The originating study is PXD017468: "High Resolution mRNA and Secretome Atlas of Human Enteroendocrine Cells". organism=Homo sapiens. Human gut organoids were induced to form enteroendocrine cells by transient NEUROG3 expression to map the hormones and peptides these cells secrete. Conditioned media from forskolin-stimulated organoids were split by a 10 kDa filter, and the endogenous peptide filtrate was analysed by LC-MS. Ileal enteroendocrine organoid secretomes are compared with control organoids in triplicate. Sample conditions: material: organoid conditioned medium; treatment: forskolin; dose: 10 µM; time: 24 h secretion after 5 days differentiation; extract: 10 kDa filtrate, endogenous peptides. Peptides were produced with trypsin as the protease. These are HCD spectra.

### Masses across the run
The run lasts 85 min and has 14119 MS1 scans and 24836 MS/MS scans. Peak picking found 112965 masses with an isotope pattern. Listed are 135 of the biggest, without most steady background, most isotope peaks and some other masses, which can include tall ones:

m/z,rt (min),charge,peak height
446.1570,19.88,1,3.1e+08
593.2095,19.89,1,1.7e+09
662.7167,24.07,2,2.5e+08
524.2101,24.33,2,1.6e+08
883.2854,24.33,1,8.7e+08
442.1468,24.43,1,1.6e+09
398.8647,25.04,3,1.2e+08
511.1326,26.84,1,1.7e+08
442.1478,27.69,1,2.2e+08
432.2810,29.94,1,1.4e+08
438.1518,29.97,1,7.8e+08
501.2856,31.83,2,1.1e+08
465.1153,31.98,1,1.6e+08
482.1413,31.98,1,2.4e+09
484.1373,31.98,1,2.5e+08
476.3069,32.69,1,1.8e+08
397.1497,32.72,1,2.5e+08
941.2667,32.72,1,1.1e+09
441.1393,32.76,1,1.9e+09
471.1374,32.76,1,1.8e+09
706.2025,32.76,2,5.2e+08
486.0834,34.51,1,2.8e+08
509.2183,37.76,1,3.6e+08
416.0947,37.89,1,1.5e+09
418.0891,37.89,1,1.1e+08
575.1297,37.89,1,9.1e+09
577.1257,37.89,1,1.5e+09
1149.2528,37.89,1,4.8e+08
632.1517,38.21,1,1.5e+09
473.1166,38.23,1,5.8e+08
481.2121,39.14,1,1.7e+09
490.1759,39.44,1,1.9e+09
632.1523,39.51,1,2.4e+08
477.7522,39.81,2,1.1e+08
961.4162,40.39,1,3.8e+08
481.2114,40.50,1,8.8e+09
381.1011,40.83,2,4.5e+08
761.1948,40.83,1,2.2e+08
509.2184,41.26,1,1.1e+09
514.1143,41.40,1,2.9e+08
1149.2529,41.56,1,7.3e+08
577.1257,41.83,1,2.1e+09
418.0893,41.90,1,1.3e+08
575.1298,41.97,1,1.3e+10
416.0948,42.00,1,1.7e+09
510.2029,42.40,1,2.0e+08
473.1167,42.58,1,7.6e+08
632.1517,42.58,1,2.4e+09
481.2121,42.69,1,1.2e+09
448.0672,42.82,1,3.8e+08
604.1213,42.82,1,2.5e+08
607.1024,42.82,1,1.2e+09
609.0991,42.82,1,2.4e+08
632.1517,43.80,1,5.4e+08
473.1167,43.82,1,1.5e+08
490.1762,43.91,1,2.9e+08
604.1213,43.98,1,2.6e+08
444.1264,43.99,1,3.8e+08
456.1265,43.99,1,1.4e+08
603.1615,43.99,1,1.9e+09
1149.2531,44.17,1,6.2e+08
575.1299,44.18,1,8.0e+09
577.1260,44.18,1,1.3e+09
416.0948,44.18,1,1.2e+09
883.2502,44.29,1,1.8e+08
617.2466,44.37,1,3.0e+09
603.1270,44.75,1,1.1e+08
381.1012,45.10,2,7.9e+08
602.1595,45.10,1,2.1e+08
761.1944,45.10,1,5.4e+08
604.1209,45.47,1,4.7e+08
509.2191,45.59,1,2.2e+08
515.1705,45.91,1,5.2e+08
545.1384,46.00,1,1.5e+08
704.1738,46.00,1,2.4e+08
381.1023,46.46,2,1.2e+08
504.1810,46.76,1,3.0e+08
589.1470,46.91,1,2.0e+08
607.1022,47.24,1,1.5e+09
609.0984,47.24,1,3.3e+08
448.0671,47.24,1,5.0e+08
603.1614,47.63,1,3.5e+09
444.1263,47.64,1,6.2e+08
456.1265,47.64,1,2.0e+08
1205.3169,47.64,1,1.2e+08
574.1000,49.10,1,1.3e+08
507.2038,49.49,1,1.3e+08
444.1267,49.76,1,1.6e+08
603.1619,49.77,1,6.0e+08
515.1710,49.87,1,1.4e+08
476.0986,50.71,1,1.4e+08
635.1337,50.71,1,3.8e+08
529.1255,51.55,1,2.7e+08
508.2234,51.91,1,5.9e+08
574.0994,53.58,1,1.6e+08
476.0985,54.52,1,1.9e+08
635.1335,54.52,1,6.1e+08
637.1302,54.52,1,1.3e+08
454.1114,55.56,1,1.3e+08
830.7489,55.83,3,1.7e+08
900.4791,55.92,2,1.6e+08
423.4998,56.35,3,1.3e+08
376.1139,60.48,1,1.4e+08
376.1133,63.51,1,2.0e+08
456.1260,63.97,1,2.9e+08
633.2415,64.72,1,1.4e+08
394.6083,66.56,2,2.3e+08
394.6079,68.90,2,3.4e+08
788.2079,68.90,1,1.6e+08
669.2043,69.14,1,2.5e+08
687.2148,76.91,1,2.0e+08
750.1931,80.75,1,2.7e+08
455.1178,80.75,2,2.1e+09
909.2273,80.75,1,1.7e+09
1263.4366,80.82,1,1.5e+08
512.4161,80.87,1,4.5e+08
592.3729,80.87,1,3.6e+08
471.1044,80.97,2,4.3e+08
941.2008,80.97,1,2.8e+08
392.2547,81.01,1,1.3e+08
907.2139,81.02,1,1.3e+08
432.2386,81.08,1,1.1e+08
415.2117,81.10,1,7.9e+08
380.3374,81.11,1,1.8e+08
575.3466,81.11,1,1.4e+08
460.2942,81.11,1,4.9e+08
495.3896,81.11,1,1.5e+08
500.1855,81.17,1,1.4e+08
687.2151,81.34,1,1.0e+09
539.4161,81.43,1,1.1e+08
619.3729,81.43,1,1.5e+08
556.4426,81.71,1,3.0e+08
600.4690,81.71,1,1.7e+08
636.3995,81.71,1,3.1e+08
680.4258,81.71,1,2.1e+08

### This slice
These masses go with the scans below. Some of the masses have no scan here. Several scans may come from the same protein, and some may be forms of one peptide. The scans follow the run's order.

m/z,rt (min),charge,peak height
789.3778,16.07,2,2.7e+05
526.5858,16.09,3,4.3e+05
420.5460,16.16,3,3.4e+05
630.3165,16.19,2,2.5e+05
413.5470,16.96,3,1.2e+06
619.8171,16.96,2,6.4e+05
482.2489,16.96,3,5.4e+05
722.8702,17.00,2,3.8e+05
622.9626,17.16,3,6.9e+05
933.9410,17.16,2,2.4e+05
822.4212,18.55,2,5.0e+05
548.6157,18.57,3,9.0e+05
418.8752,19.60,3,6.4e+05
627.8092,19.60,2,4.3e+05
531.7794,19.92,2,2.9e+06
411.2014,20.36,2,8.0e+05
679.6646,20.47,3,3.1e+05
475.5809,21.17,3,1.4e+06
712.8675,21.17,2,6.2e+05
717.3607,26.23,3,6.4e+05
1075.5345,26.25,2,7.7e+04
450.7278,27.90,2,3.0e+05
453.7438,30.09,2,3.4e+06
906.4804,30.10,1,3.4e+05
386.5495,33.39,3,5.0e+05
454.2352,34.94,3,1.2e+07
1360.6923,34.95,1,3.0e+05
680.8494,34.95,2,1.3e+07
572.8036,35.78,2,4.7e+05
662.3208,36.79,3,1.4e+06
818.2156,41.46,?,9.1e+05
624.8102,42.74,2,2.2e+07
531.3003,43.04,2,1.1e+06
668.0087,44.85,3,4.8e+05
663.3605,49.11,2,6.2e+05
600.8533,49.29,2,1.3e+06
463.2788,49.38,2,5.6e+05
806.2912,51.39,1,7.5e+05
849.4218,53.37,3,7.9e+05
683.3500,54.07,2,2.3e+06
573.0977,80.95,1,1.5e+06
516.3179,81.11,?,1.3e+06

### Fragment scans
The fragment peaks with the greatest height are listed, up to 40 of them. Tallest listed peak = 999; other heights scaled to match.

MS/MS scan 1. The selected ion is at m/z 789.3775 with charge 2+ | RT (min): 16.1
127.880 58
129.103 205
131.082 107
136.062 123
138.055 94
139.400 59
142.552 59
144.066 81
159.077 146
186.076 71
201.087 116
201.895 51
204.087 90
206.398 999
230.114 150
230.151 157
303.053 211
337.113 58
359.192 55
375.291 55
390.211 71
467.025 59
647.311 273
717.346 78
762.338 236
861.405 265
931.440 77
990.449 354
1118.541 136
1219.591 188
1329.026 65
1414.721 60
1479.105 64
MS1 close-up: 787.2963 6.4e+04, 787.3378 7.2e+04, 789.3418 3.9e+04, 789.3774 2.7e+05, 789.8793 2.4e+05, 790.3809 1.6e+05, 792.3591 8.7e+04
Peaks accounted for: {"131.082": "a2", "159.077": "b2", "201.087": "internal-AE", "230.114": "b3", "230.151": "internal-TK", "359.192": "internal-ETK", "390.211": "y3", "647.311": "y5", "717.346": "b7", "762.338": "y6", "861.405": "y7", "931.440": "b9", "990.449": "y8", "1118.541": "y9", "1219.591": "y10"}
Assignment: SAAETKEVDQESQR, high
From: Beta-1,3-galactosyltransferase 5 (B3GALT5, Q9Y2C3)

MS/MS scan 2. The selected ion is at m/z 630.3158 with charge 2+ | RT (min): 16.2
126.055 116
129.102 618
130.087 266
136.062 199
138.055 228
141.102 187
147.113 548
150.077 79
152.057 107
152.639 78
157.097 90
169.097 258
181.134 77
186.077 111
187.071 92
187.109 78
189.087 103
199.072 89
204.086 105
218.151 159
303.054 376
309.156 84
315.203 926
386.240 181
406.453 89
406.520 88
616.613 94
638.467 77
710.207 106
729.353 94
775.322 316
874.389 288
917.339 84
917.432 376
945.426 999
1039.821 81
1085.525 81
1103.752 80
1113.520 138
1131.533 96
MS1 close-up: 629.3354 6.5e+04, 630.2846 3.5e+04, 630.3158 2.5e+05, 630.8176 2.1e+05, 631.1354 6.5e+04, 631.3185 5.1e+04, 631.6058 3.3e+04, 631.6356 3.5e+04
Peaks accounted for: {"129.102": "y1-H2O", "130.087": "y1-NH3", "141.102": "internal-AP-CO", "147.113": "y1", "169.097": "internal-AP", "187.071": "internal-AD", "189.087": "a2", "199.072": "b2-H2O", "218.151": "y2", "315.203": "y3", "386.240": "y4", "775.322": "b7", "874.389": "b8", "917.432": "a9", "945.426": "b9", "1085.525": "a11", "1113.520": "b11"}
Assignment: SESRADEVAPAK, fairly high
From: ATP-citrate synthase (ACLY, P53396)

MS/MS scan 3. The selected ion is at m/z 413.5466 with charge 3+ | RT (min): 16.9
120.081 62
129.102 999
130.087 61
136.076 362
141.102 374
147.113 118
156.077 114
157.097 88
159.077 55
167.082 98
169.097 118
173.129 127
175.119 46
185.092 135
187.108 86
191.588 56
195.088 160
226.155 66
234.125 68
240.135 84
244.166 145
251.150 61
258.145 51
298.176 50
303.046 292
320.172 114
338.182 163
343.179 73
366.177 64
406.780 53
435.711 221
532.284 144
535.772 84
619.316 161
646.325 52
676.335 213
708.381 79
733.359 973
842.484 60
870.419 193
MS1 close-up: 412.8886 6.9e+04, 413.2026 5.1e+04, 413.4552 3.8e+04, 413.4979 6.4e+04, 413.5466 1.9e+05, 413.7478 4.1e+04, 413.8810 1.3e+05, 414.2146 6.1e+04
Peaks accounted for: {"141.102": "a2", "169.097": "b2", "187.108": "y2-H2O", "298.176": "internal-PSI", "320.172": "internal-SIH-H2O", "338.182": "internal-SIH", "435.711": "y10 2+", "532.284": "y6", "535.772": "y12 2+", "619.316": "y7", "676.335": "y8", "733.359": "y9", "870.419": "y10"}
Assignment: APSIHGGSGGRGVS, fairly high
From: Keratin, type I cytoskeletal 19 (KRT19, P08727) (or a close relative)

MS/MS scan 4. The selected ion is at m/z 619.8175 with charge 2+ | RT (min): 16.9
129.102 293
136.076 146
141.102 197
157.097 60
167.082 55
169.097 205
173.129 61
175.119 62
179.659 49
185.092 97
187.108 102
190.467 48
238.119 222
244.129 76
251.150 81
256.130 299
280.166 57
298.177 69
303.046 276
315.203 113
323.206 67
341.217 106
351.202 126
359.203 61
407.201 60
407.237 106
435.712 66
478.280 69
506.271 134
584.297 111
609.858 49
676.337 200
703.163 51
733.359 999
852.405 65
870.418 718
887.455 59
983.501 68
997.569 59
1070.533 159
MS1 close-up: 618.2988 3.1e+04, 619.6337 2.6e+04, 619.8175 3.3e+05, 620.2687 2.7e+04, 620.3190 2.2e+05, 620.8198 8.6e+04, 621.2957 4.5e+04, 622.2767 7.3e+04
Same neutral mass as scan 3, at another charge and at about the same time. Recurring here: scan 3's b2, y8, y9, y10 and y10 2+.
Peaks accounted for: {"129.102": "internal-GV-CO", "141.102": "a2", "157.097": "internal-GV", "167.082": "internal-PS-H2O", "169.097": "b2", "185.092": "internal-PS", "187.108": "y2-H2O", "238.119": "b3-H2O", "244.129": "y3-H2O", "251.150": "internal-IH", "256.130": "b3", "280.166": "internal-PSI-H2O", "298.177": "internal-PSI", "351.202": "b4-H2O", "435.712": "y10 2+", "478.280": "a5", "506.271": "b5", "584.297": "y13 2+", "676.337": "y8", "733.359": "y9", "852.405": "y10-H2O", "870.418": "y10", "983.501": "y11", "1070.533": "y12"}
Assignment: APSIHGGSGGRGVS, fairly high
From: Keratin, type I cytoskeletal 19 (KRT19, P08727) (or a close relative)

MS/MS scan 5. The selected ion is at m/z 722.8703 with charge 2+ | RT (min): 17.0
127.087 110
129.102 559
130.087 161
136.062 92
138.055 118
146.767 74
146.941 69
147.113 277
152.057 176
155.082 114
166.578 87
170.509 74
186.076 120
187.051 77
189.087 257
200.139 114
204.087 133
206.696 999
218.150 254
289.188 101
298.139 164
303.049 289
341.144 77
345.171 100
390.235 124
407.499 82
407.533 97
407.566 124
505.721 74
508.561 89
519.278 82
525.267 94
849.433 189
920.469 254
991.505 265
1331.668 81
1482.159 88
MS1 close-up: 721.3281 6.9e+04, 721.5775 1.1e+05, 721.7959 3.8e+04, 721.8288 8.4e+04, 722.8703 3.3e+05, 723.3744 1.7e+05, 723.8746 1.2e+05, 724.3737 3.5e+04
Peaks accounted for: {"129.102": "y1-H2O", "130.087": "y1-NH3", "147.113": "y1", "200.139": "a3", "218.150": "y2", "289.188": "y3", "298.139": "internal-PEA", "341.144": "internal-GGPE", "390.235": "y4", "519.278": "y5", "525.267": "b6", "849.433": "y8", "920.469": "y9", "991.505": "y10"}
Assignment: LGGPEAAKSDETAAK, high
From: Heat shock protein beta-1 (HSPB1, P04792)

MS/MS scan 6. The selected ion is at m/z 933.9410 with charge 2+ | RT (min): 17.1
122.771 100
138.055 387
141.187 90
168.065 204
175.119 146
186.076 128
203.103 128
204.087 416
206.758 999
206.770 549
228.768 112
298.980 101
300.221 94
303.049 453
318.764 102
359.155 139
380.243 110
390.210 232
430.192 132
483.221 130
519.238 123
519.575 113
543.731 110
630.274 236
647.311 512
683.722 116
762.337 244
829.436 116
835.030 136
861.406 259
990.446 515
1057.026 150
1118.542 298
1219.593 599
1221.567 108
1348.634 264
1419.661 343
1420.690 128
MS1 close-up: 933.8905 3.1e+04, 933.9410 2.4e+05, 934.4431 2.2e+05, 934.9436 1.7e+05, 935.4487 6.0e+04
Compared with scan 1, the neutral mass is about 289.13 Da heavier. Shared peaks include that scan's y3, y5, y6, y7, y8, y9 and y10. Shifted by that mass: that scan's b3 to 519.238 (b6 here).
Peaks accounted for: {"175.119": "y1", "203.103": "b2", "359.155": "b4-H2O", "390.210": "y3", "430.192": "b5-H2O", "519.238": "b6", "630.274": "b7-H2O", "647.311": "y5", "762.337": "y6", "861.406": "y7", "990.446": "y8", "1118.542": "y9", "1219.593": "y10", "1348.634": "b13", "1419.661": "y12"}
Assignment: TTSSAAETKEVDQESQR, high
From: Beta-1,3-galactosyltransferase 5 (B3GALT5, Q9Y2C3)

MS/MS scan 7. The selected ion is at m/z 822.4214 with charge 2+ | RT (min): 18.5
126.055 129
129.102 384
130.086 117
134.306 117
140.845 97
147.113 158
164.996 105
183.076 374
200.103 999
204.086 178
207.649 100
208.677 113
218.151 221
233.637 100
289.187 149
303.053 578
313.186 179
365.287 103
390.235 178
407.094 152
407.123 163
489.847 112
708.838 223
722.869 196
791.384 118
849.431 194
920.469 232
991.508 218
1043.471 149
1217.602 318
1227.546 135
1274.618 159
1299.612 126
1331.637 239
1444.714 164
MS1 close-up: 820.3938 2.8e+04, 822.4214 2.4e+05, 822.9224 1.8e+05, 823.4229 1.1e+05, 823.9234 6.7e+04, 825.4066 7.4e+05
Compared with scan 5, this peptide measures about 199.10 Da heavier. The peaks in common include that scan's y1, y2, y3, y4, y8, y9 and y10.
Peaks accounted for: {"129.102": "y1-H2O", "130.086": "y1-NH3", "147.113": "y1", "183.076": "b2-NH3", "200.103": "b2", "218.151": "y2", "289.187": "y3", "313.186": "b3", "390.235": "y4", "722.869": "y15 2+", "849.431": "y8", "920.469": "y9", "991.508": "y10", "1217.602": "y12", "1274.618": "y13", "1331.637": "y14", "1444.714": "y15"}
Assignment: AQLGGPEAAKSDETAAK, high
From: Heat shock protein beta-1 (HSPB1, P04792)

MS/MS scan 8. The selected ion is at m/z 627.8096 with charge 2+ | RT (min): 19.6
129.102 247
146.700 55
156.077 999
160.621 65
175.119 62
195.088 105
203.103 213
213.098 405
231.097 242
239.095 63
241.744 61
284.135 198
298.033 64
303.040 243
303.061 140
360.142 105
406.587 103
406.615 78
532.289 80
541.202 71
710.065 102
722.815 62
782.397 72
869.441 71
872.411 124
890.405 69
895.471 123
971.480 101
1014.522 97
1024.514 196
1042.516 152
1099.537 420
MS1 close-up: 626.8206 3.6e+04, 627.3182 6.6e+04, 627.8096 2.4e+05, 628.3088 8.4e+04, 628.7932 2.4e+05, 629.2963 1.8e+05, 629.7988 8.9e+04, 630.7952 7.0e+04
Peaks accounted for: {"156.077": "y1", "195.088": "y2-H2O", "203.103": "a2", "213.098": "y2", "231.097": "b2", "284.135": "y3", "360.142": "b3", "782.397": "y7", "872.411": "b7", "895.471": "y8", "971.480": "b8", "1014.522": "a9", "1024.514": "y9", "1042.516": "b9", "1099.537": "b10"}
Assignment: TEELNREVAGH, high
From: Keratin, type I cytoskeletal 19 (KRT19, P08727) (or a close relative)

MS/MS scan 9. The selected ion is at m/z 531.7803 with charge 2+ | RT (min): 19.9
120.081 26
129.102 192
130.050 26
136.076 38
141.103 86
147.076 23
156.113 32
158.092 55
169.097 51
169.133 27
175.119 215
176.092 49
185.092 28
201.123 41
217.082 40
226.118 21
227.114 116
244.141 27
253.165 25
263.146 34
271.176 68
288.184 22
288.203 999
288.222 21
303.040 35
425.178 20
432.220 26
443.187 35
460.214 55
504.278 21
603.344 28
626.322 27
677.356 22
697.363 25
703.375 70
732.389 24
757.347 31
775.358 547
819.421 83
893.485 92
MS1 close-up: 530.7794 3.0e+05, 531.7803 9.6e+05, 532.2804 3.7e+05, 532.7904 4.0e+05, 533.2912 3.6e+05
Peaks accounted for: {"158.092": "y1-NH3", "175.119": "y1", "201.123": "internal-VT", "217.082": "internal-SE", "227.114": "b2-NH3", "244.141": "b2", "271.176": "y2-NH3", "288.203": "y2", "432.220": "a4", "443.187": "b4-NH3", "460.214": "b4", "504.278": "y4", "603.344": "y5", "732.389": "y6", "757.347": "b7-H2O", "775.358": "b7", "819.421": "y7"}
Assignment: SRSEVTDLR, high
From: Keratin, type I cytoskeletal 19 (KRT19, P08727) (or a close relative)

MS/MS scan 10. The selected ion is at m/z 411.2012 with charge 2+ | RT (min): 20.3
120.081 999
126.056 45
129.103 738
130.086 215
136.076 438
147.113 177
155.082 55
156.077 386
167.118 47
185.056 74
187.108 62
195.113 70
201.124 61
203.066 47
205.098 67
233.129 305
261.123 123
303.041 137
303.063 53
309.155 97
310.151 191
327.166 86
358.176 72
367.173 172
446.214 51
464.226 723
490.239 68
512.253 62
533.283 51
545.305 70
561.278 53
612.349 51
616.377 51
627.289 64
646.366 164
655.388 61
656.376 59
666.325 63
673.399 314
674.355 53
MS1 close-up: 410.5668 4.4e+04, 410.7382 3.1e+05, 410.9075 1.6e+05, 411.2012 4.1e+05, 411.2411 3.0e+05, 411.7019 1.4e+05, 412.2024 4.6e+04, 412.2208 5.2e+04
Peaks accounted for: none
Assignment: no reliable match

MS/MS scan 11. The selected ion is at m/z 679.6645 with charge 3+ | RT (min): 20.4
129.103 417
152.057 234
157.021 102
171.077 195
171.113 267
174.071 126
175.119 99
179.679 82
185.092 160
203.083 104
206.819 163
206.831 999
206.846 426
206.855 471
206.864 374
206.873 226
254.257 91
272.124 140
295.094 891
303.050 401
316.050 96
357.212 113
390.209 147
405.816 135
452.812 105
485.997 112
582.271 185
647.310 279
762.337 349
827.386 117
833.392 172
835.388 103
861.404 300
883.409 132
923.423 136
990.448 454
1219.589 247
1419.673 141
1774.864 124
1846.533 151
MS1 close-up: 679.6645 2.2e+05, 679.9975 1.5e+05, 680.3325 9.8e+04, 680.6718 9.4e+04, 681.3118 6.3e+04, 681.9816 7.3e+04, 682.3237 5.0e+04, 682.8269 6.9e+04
Relative to scan 6, the neutral mass is about 170.10 Da heavier. The peaks in common include scan 6's y1, y3, y5, y6, y7, y8, y10 and y12.
Peaks accounted for: {"171.113": "b2", "175.119": "y1", "272.124": "internal-AAE", "357.212": "internal-KEV", "390.209": "y3", "647.310": "y5", "762.337": "y6", "861.404": "y7", "883.409": "y16 2+", "923.423": "b18-NH3 2+", "990.448": "y8", "1219.589": "y10", "1419.673": "y12"}
Assignment: LGTTSSAAETKEVDQESQR, high
From: Beta-1,3-galactosyltransferase 5 (B3GALT5, Q9Y2C3)

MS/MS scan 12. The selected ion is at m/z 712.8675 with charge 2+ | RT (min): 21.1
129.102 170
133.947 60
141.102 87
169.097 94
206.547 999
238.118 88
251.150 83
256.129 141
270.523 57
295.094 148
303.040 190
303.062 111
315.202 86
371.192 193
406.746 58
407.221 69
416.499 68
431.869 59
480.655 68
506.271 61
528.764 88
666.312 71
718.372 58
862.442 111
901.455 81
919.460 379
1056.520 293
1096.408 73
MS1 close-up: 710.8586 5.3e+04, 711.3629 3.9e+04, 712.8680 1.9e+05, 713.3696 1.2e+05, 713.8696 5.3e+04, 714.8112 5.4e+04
Compared with scan 4, this peptide measures about 186.10 Da heavier. Recurring here: that scan's b2, b3 and b5. Shifted by that mass, divided by the ion's charge: scan 4's y8 to 862.442 (y10 here), y9 to 919.460 (y11 here), y10 to 1056.520 (y12 here), y10 2+ to 528.764 (y12 2+ here).
Peaks accounted for: {"141.102": "a2", "169.097": "b2", "238.118": "b3-H2O", "256.129": "b3", "506.271": "b5", "528.764": "y12 2+", "862.442": "y10", "901.455": "y11-H2O", "919.460": "y11", "1056.520": "y12"}
Assignment: APSIHGGSGGRGVSVS, fairly high
From: Keratin, type I cytoskeletal 19 (KRT19, P08727) (or a close relative)

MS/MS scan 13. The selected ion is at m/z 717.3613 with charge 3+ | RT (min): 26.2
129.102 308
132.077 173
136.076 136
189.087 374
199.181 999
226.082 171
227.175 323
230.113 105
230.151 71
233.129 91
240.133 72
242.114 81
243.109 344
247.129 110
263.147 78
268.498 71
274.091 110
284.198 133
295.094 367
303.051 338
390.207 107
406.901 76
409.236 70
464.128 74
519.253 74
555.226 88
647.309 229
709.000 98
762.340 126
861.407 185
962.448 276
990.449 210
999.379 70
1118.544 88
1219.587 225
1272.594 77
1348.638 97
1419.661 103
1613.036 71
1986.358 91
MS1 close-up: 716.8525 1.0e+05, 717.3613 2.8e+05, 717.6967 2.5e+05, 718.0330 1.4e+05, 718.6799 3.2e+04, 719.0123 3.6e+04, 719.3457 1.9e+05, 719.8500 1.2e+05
Against scan 11, the neutral mass is about 113.09 Da heavier. Shared peaks include that scan's y3, y5, y6, y7, y8, y10 and y12. Shifted by that mass: scan 11's b2 to 284.198 (b3 here).
Peaks accounted for: {"189.087": "internal-TS", "199.181": "a2", "227.175": "b2", "230.113": "internal-SAA", "230.151": "internal-TK", "284.198": "b3", "390.207": "y3", "519.253": "y4", "647.309": "y5", "762.340": "y6", "861.407": "y7", "962.448": "y18 2+", "990.449": "y8", "1118.544": "y9", "1219.587": "y10", "1348.638": "y11", "1419.661": "y12"}
Assignment: LLGTTSSAAETKEVDQESQR, high
From: Beta-1,3-galactosyltransferase 5 (B3GALT5, Q9Y2C3)

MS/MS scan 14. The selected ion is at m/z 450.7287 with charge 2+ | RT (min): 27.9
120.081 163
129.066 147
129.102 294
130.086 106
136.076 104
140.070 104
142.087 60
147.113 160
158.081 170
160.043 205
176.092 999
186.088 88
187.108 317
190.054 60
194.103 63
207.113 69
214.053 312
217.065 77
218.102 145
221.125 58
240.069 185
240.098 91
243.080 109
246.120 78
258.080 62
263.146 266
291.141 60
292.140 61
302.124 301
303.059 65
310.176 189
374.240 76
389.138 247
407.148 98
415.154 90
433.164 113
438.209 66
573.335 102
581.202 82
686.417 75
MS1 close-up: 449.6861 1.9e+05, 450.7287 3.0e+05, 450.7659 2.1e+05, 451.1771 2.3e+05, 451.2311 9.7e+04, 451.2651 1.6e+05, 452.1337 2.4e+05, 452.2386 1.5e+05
Peaks accounted for: {"120.081": "imm(F)", "129.102": "y1-H2O", "130.086": "y1-NH3", "136.076": "imm(Y)", "147.113": "y1", "240.098": "b2-H2O", "310.176": "y2"}
Assignment: EQSFVYK, very low
From: Beta-1,3-galactosyltransferase 5 (B3GALT5, Q9Y2C3), if the peptide is right

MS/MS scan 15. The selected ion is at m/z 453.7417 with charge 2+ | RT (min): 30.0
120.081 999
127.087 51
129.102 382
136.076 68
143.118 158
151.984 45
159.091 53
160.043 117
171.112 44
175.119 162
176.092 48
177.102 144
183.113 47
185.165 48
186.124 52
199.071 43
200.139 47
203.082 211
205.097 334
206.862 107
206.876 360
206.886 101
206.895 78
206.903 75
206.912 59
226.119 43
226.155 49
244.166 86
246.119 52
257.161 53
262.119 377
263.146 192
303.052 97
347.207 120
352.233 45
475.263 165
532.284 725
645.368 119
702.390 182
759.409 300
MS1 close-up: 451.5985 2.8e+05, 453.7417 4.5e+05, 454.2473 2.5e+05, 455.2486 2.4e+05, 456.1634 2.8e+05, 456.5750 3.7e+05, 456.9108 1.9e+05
Peaks accounted for: {"120.081": "imm(F)", "143.118": "internal-GL-CO", "171.112": "internal-GL", "175.119": "y1", "177.102": "a2", "205.097": "b2", "257.161": "y2-NH3", "262.119": "b3", "475.263": "y5", "532.284": "y6", "645.368": "y7", "702.390": "y8", "759.409": "y9"}
Assignment: FGGLGGGSVR, fairly high
From: Keratin, type I cytoskeletal 19 (KRT19, P08727) (or a close relative)

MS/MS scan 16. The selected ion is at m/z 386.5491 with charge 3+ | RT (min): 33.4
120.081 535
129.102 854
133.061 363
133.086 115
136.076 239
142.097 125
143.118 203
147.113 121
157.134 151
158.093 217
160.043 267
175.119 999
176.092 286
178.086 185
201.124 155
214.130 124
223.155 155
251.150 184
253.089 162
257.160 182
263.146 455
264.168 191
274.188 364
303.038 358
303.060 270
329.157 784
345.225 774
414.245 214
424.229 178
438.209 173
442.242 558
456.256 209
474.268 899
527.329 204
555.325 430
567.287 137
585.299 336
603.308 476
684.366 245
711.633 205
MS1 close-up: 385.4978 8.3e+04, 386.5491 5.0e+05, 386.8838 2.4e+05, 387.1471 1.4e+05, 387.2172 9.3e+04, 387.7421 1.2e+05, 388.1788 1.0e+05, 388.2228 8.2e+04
Peaks accounted for: {"158.093": "y1-NH3", "175.119": "y1", "214.130": "internal-GR", "257.160": "y2-NH3", "274.188": "y2", "329.157": "b3", "345.225": "y3", "414.245": "a4", "424.229": "b4-H2O", "442.242": "b4", "456.256": "y4-H2O", "474.268": "y4", "527.329": "a5", "555.325": "b5", "585.299": "y5-H2O", "603.308": "y5", "684.366": "b6"}
Assignment: DGRLLEEAVR, high
From: Lipolysis-stimulated lipoprotein receptor (LSR, Q86X29)

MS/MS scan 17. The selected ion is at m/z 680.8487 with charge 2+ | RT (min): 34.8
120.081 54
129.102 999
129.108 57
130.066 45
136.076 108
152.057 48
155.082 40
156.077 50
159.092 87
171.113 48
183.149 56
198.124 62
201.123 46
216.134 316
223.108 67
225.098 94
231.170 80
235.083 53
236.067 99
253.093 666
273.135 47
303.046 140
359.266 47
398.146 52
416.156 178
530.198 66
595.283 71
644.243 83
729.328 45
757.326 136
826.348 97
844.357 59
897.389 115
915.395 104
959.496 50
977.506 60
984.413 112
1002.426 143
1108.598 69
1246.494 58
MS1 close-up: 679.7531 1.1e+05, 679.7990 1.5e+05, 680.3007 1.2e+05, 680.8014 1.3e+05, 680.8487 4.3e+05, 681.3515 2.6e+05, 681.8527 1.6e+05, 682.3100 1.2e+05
Peaks accounted for: {"136.076": "imm(Y)", "198.124": "internal-SK-H2O", "201.123": "internal-LS", "216.134": "internal-SK", "225.098": "a2", "231.170": "y2", "235.083": "b2-H2O", "253.093": "b2", "359.266": "y3", "398.146": "b3-H2O", "416.156": "b3", "530.198": "b4", "644.243": "b5", "729.328": "a6", "757.326": "b6", "826.348": "b7-H2O", "844.357": "b7", "897.389": "b8-H2O", "915.395": "b8", "984.413": "b9-H2O", "1002.426": "b9", "1108.598": "y10"}
Assignment: DHYNNLSASKVL, high
From: Keratin, type I cytoskeletal 19 (KRT19, P08727) (or a close relative)

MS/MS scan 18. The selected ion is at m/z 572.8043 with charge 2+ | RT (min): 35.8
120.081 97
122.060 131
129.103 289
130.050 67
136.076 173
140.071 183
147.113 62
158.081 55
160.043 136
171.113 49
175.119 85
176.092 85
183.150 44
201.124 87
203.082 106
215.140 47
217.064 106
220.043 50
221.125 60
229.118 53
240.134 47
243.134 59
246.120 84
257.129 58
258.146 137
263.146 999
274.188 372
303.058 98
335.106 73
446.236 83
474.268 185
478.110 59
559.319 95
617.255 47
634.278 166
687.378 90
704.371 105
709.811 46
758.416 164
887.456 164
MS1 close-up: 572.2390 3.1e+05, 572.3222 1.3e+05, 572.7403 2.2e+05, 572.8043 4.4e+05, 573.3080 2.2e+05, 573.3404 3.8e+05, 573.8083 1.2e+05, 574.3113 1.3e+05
Peaks accounted for: {"175.119": "y1", "240.134": "b3-H2O", "258.146": "b3", "274.188": "y2", "446.236": "y4", "559.319": "y5", "687.378": "y6", "758.416": "y7", "887.456": "y8"}
Assignment: SGIEAQLGDVR, high
From: Keratin, type I cytoskeletal 19 (KRT19, P08727) (or a close relative)

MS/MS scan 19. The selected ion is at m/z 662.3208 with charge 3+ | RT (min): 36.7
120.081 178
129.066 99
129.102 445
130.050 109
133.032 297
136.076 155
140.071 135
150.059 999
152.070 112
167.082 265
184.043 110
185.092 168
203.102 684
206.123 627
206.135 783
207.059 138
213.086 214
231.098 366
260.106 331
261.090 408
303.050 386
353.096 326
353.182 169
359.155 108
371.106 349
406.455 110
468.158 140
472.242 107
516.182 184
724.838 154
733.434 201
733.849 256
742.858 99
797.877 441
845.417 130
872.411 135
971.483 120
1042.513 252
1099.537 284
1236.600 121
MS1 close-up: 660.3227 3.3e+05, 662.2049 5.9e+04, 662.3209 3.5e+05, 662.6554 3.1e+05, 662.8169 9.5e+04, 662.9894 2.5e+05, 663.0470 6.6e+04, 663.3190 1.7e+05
Relative to scan 8, the neutral mass is about 730.34 Da heavier. The peaks in common include scan 8's b2, b7, b8, b9 and b10.
Peaks accounted for: {"129.066": "internal-AG", "150.059": "y1", "203.102": "a2", "213.086": "b2-H2O", "231.098": "b2", "260.106": "y2-H2O", "261.090": "y2-NH3", "359.155": "internal-TEQ", "472.242": "internal-TEQL", "724.838": "b13-H2O 2+", "733.849": "b13 2+", "797.877": "b14 2+", "845.417": "b15-H2O 2+", "872.411": "b7", "971.483": "b8", "1042.513": "b9", "1099.537": "b10", "1236.600": "b11"}
Assignment: TEELNREVAGHTEQLQM, high
From: Keratin, type I cytoskeletal 19 (KRT19, P08727) (or a close relative)

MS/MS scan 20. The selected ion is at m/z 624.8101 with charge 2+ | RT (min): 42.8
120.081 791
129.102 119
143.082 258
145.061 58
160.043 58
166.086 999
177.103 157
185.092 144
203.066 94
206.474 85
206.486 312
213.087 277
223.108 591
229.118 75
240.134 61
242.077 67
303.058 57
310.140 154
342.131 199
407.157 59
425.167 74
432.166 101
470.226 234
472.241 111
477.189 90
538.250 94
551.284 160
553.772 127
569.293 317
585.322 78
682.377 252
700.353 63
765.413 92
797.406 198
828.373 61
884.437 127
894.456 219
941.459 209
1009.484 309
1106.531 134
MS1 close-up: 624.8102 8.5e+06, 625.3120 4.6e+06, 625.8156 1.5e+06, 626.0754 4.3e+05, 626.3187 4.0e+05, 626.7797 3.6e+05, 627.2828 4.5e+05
Peaks accounted for: {"129.102": "y1-H2O", "240.134": "b3-H2O", "470.226": "b5", "682.377": "b7", "884.437": "b9"}
Assignment: GISDPLVSDSMK, very low or LGHGSDDHVRR, very low
From: Titin (TTN, Q8WZ42), if the peptide is right

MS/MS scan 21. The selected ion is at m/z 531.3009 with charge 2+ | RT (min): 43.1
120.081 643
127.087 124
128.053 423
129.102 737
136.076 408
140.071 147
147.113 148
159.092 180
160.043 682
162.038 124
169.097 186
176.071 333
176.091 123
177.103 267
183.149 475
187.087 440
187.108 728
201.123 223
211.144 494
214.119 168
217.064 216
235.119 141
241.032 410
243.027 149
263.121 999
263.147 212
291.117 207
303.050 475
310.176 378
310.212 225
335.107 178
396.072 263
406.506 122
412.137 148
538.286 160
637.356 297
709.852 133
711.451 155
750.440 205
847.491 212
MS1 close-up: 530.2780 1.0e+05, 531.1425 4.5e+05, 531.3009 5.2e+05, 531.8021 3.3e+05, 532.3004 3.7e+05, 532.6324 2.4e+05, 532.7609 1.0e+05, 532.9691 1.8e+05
Peaks accounted for: {"129.102": "y1-H2O", "136.076": "imm(Y)", "147.113": "y1", "187.108": "a2", "310.176": "y2", "310.212": "internal-VPL", "538.286": "y4", "637.356": "y5", "750.440": "y6", "847.491": "y7"}
Assignment: DVPLVVEYK, fairly high
From: Proliferating cell nuclear antigen (PCNA, P12004)

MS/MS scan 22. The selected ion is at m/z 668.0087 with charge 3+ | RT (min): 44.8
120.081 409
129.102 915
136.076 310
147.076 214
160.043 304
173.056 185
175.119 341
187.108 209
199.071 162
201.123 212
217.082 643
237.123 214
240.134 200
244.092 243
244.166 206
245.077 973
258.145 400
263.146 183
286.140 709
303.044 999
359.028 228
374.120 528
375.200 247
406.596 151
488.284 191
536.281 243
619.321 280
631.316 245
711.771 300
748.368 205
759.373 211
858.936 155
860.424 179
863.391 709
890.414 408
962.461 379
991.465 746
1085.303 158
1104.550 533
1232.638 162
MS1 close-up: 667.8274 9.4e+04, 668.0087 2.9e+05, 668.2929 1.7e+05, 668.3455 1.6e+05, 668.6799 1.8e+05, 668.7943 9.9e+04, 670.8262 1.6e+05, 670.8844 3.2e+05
Peaks accounted for: {"173.056": "b2", "175.119": "y1", "258.145": "a3", "286.140": "b3", "631.316": "y5", "759.373": "y6", "858.936": "y15 2+", "890.414": "y7", "991.465": "y8", "1104.550": "y9", "1232.638": "y10"}
Assignment: DGLLAGNEKLTMQNLNDR, high
From: Keratin, type I cytoskeletal 19 (KRT19, P08727) (or a close relative)

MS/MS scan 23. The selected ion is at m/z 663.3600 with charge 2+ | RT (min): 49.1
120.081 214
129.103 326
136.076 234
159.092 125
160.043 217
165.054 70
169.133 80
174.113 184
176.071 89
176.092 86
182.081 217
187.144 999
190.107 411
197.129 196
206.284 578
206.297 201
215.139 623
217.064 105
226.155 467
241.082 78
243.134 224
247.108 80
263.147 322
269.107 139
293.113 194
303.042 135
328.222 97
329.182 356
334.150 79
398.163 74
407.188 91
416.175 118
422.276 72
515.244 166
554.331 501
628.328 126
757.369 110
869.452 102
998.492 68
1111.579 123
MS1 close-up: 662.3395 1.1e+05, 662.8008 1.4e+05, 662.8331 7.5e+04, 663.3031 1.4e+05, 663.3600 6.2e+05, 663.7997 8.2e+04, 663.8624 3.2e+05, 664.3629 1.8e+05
Peaks accounted for: {"159.092": "imm(W)", "187.144": "a2", "197.129": "b2-H2O", "215.139": "b2", "328.222": "b3", "329.182": "y3", "422.276": "internal-PKPV", "554.331": "y5", "869.452": "b7", "998.492": "y8", "1111.579": "y9"}
Assignment: TILEWEPKPVN, high
From: Tissue factor (F3, P13726)

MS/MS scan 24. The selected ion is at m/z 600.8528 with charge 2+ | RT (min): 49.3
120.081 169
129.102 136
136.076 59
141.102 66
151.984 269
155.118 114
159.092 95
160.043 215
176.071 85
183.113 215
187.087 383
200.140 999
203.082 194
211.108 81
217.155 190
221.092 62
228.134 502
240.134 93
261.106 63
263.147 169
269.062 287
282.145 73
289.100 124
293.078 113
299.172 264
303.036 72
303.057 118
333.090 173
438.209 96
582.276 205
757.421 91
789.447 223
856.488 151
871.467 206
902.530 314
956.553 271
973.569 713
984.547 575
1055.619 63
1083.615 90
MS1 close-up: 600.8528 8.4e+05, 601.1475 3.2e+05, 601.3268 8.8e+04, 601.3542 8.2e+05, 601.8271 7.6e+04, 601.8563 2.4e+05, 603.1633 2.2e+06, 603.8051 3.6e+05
Peaks accounted for: {"200.140": "a2", "211.108": "b2-NH3", "217.155": "y2", "228.134": "b2", "282.145": "b3-NH3", "299.172": "b3", "789.447": "y7", "871.467": "b8", "902.530": "y8", "956.553": "a9", "973.569": "y9", "984.547": "b9", "1055.619": "a10", "1083.615": "b10"}
Assignment: NLALSRESLVV, high
From: Lipolysis-stimulated lipoprotein receptor (LSR, Q86X29)

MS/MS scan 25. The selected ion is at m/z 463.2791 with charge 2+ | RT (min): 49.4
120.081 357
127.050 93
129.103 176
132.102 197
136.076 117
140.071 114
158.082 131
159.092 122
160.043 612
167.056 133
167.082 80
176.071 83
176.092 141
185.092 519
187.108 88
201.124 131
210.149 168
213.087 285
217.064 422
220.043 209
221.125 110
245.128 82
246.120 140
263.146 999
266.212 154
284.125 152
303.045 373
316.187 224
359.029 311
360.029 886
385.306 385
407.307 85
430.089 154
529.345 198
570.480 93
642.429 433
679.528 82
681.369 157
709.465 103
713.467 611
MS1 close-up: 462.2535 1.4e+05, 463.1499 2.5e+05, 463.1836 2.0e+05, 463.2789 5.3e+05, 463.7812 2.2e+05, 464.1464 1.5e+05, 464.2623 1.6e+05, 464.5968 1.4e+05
Peaks accounted for: {"132.102": "y1", "185.092": "a2", "213.087": "b2", "284.125": "b3", "529.345": "y4", "642.429": "y5", "681.369": "b6", "713.467": "y6"}
Assignment: DPALRQLL, high
From: Progranulin (GRN, P28799)

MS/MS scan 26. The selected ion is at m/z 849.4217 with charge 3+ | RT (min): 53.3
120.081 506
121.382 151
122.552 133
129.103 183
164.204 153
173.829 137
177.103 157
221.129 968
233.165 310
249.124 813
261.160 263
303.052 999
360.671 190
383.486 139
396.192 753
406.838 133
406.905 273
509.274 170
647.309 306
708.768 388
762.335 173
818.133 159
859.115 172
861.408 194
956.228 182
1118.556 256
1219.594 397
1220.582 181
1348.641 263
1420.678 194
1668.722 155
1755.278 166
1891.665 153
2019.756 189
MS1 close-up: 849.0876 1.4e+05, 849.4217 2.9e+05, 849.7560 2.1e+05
Peaks accounted for: {"120.081": "imm(F)", "221.129": "a2", "233.165": "internal-FL-CO", "249.124": "b2", "261.160": "internal-FL", "396.192": "b3", "509.274": "b4", "647.309": "y5", "762.335": "y6", "861.408": "y7", "1118.556": "y9", "1219.594": "y10", "1348.641": "y11"}
Assignment: TFFLLGTTSSAAETKEVDQESQR at M+1, fairly high
From: Beta-1,3-galactosyltransferase 5 (B3GALT5, Q9Y2C3)

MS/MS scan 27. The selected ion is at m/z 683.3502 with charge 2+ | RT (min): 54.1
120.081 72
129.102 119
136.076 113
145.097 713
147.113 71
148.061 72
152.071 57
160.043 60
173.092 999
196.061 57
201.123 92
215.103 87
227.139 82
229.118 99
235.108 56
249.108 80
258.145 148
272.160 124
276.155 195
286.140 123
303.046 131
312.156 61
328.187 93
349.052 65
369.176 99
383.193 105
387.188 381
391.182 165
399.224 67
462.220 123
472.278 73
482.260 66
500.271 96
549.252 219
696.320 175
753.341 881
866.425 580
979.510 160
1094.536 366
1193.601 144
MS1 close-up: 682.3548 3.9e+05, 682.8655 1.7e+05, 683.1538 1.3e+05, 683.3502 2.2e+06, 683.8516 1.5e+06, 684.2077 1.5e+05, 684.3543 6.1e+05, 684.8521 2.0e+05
Peaks accounted for: {"129.102": "y1-H2O", "136.076": "imm(Y)", "147.113": "y1", "201.123": "a2", "229.118": "b2", "272.160": "internal-ITG", "312.156": "b3-H2O", "369.176": "b4-H2O", "387.188": "b4", "472.278": "a5", "482.260": "b5-H2O", "500.271": "b5", "753.341": "y6", "866.425": "y7", "979.510": "y8"}
Assignment: DITGLLEGQEYK, medium or DITGLLEGQYEK, very low
From: Titin (TTN, Q8WZ42), if the peptide is right

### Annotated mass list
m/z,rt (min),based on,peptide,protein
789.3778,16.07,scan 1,SAAETKEVDQESQR,B3GALT5
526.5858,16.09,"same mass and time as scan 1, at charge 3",SAAETKEVDQESQR,B3GALT5
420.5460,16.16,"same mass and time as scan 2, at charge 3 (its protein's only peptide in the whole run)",SESRADEVAPAK,ACLY (rests on one peptide)
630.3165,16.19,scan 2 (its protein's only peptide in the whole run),SESRADEVAPAK,ACLY (rests on one peptide)
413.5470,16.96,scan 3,APSIHGGSGGRGVS,KRT19 (or a close relative)
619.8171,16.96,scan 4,APSIHGGSGGRGVS,KRT19 (or a close relative)
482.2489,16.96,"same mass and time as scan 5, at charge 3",LGGPEAAKSDETAAK,HSPB1
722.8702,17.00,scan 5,LGGPEAAKSDETAAK,HSPB1
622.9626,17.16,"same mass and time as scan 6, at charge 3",TTSSAAETKEVDQESQR,B3GALT5
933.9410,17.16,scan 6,TTSSAAETKEVDQESQR,B3GALT5
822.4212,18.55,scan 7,AQLGGPEAAKSDETAAK,HSPB1
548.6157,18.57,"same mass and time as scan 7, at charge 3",AQLGGPEAAKSDETAAK,HSPB1
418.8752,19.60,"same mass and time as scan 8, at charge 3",TEELNREVAGH,KRT19 (or a close relative)
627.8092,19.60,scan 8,TEELNREVAGH,KRT19 (or a close relative)
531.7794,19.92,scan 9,SRSEVTDLR,KRT19 (or a close relative)
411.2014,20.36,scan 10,unlabelled,-
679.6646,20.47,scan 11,LGTTSSAAETKEVDQESQR,B3GALT5
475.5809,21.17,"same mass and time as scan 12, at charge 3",APSIHGGSGGRGVSVS,KRT19 (or a close relative)
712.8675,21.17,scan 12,APSIHGGSGGRGVSVS,KRT19 (or a close relative)
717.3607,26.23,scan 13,LLGTTSSAAETKEVDQESQR,B3GALT5
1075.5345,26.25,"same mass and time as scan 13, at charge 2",LLGTTSSAAETKEVDQESQR,B3GALT5
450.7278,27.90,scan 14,EQSFVYK (only a guess),"B3GALT5, if the peptide is right"
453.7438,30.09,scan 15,FGGLGGGSVR,KRT19 (or a close relative)
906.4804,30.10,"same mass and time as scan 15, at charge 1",FGGLGGGSVR,KRT19 (or a close relative)
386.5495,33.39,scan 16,DGRLLEEAVR,LSR
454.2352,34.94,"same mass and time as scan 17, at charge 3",DHYNNLSASKVL,KRT19 (or a close relative)
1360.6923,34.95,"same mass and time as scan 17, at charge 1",DHYNNLSASKVL,KRT19 (or a close relative)
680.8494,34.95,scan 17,DHYNNLSASKVL,KRT19 (or a close relative)
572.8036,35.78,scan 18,SGIEAQLGDVR,KRT19 (or a close relative)
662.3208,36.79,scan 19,TEELNREVAGHTEQLQM,KRT19 (or a close relative)
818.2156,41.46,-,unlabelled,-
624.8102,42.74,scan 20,GISDPLVSDSMK (only a guess),"TTN, if the peptide is right"
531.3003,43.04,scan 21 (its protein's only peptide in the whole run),DVPLVVEYK,PCNA (rests on one peptide)
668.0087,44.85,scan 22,DGLLAGNEKLTMQNLNDR,KRT19 (or a close relative)
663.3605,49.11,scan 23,TILEWEPKPVN,F3
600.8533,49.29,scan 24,NLALSRESLVV,LSR
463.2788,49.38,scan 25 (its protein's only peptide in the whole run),DPALRQLL,GRN (rests on one peptide)
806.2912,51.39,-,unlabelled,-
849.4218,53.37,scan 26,TFFLLGTTSSAAETKEVDQESQR at M+1,B3GALT5
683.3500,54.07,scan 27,DITGLLEGQEYK (uncertain),"TTN, if the peptide is right"
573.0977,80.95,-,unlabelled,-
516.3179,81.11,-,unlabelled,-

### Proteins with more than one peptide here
- Scans 1, 6, 11, 13 and 26: 5 peptides of Beta-1,3-galactosyltransferase 5 (B3GALT5, Q9Y2C3). These scans cover residues 93-115 of its 310 residues. Scan 14 may belong here too.
- Scans 3, 4, 8, 9, 12, 15, 17, 18, 19 and 22: 9 peptides of Keratin, type I cytoskeletal 19 (KRT19, P08727). These scans cover residues 15-24, 33-48, 73-90, 275-300, 343-353 and 389-400 of its 400 residues.
- Scans 5 and 7: 2 peptides of Heat shock protein beta-1 (HSPB1, P04792). These scans cover residues 189-205 of its 205 residues.
- Scans 16 and 24: 2 peptides of Lipolysis-stimulated lipoprotein receptor (LSR, Q86X29). These scans cover residues 587-596 and 639-649 of its 649 residues.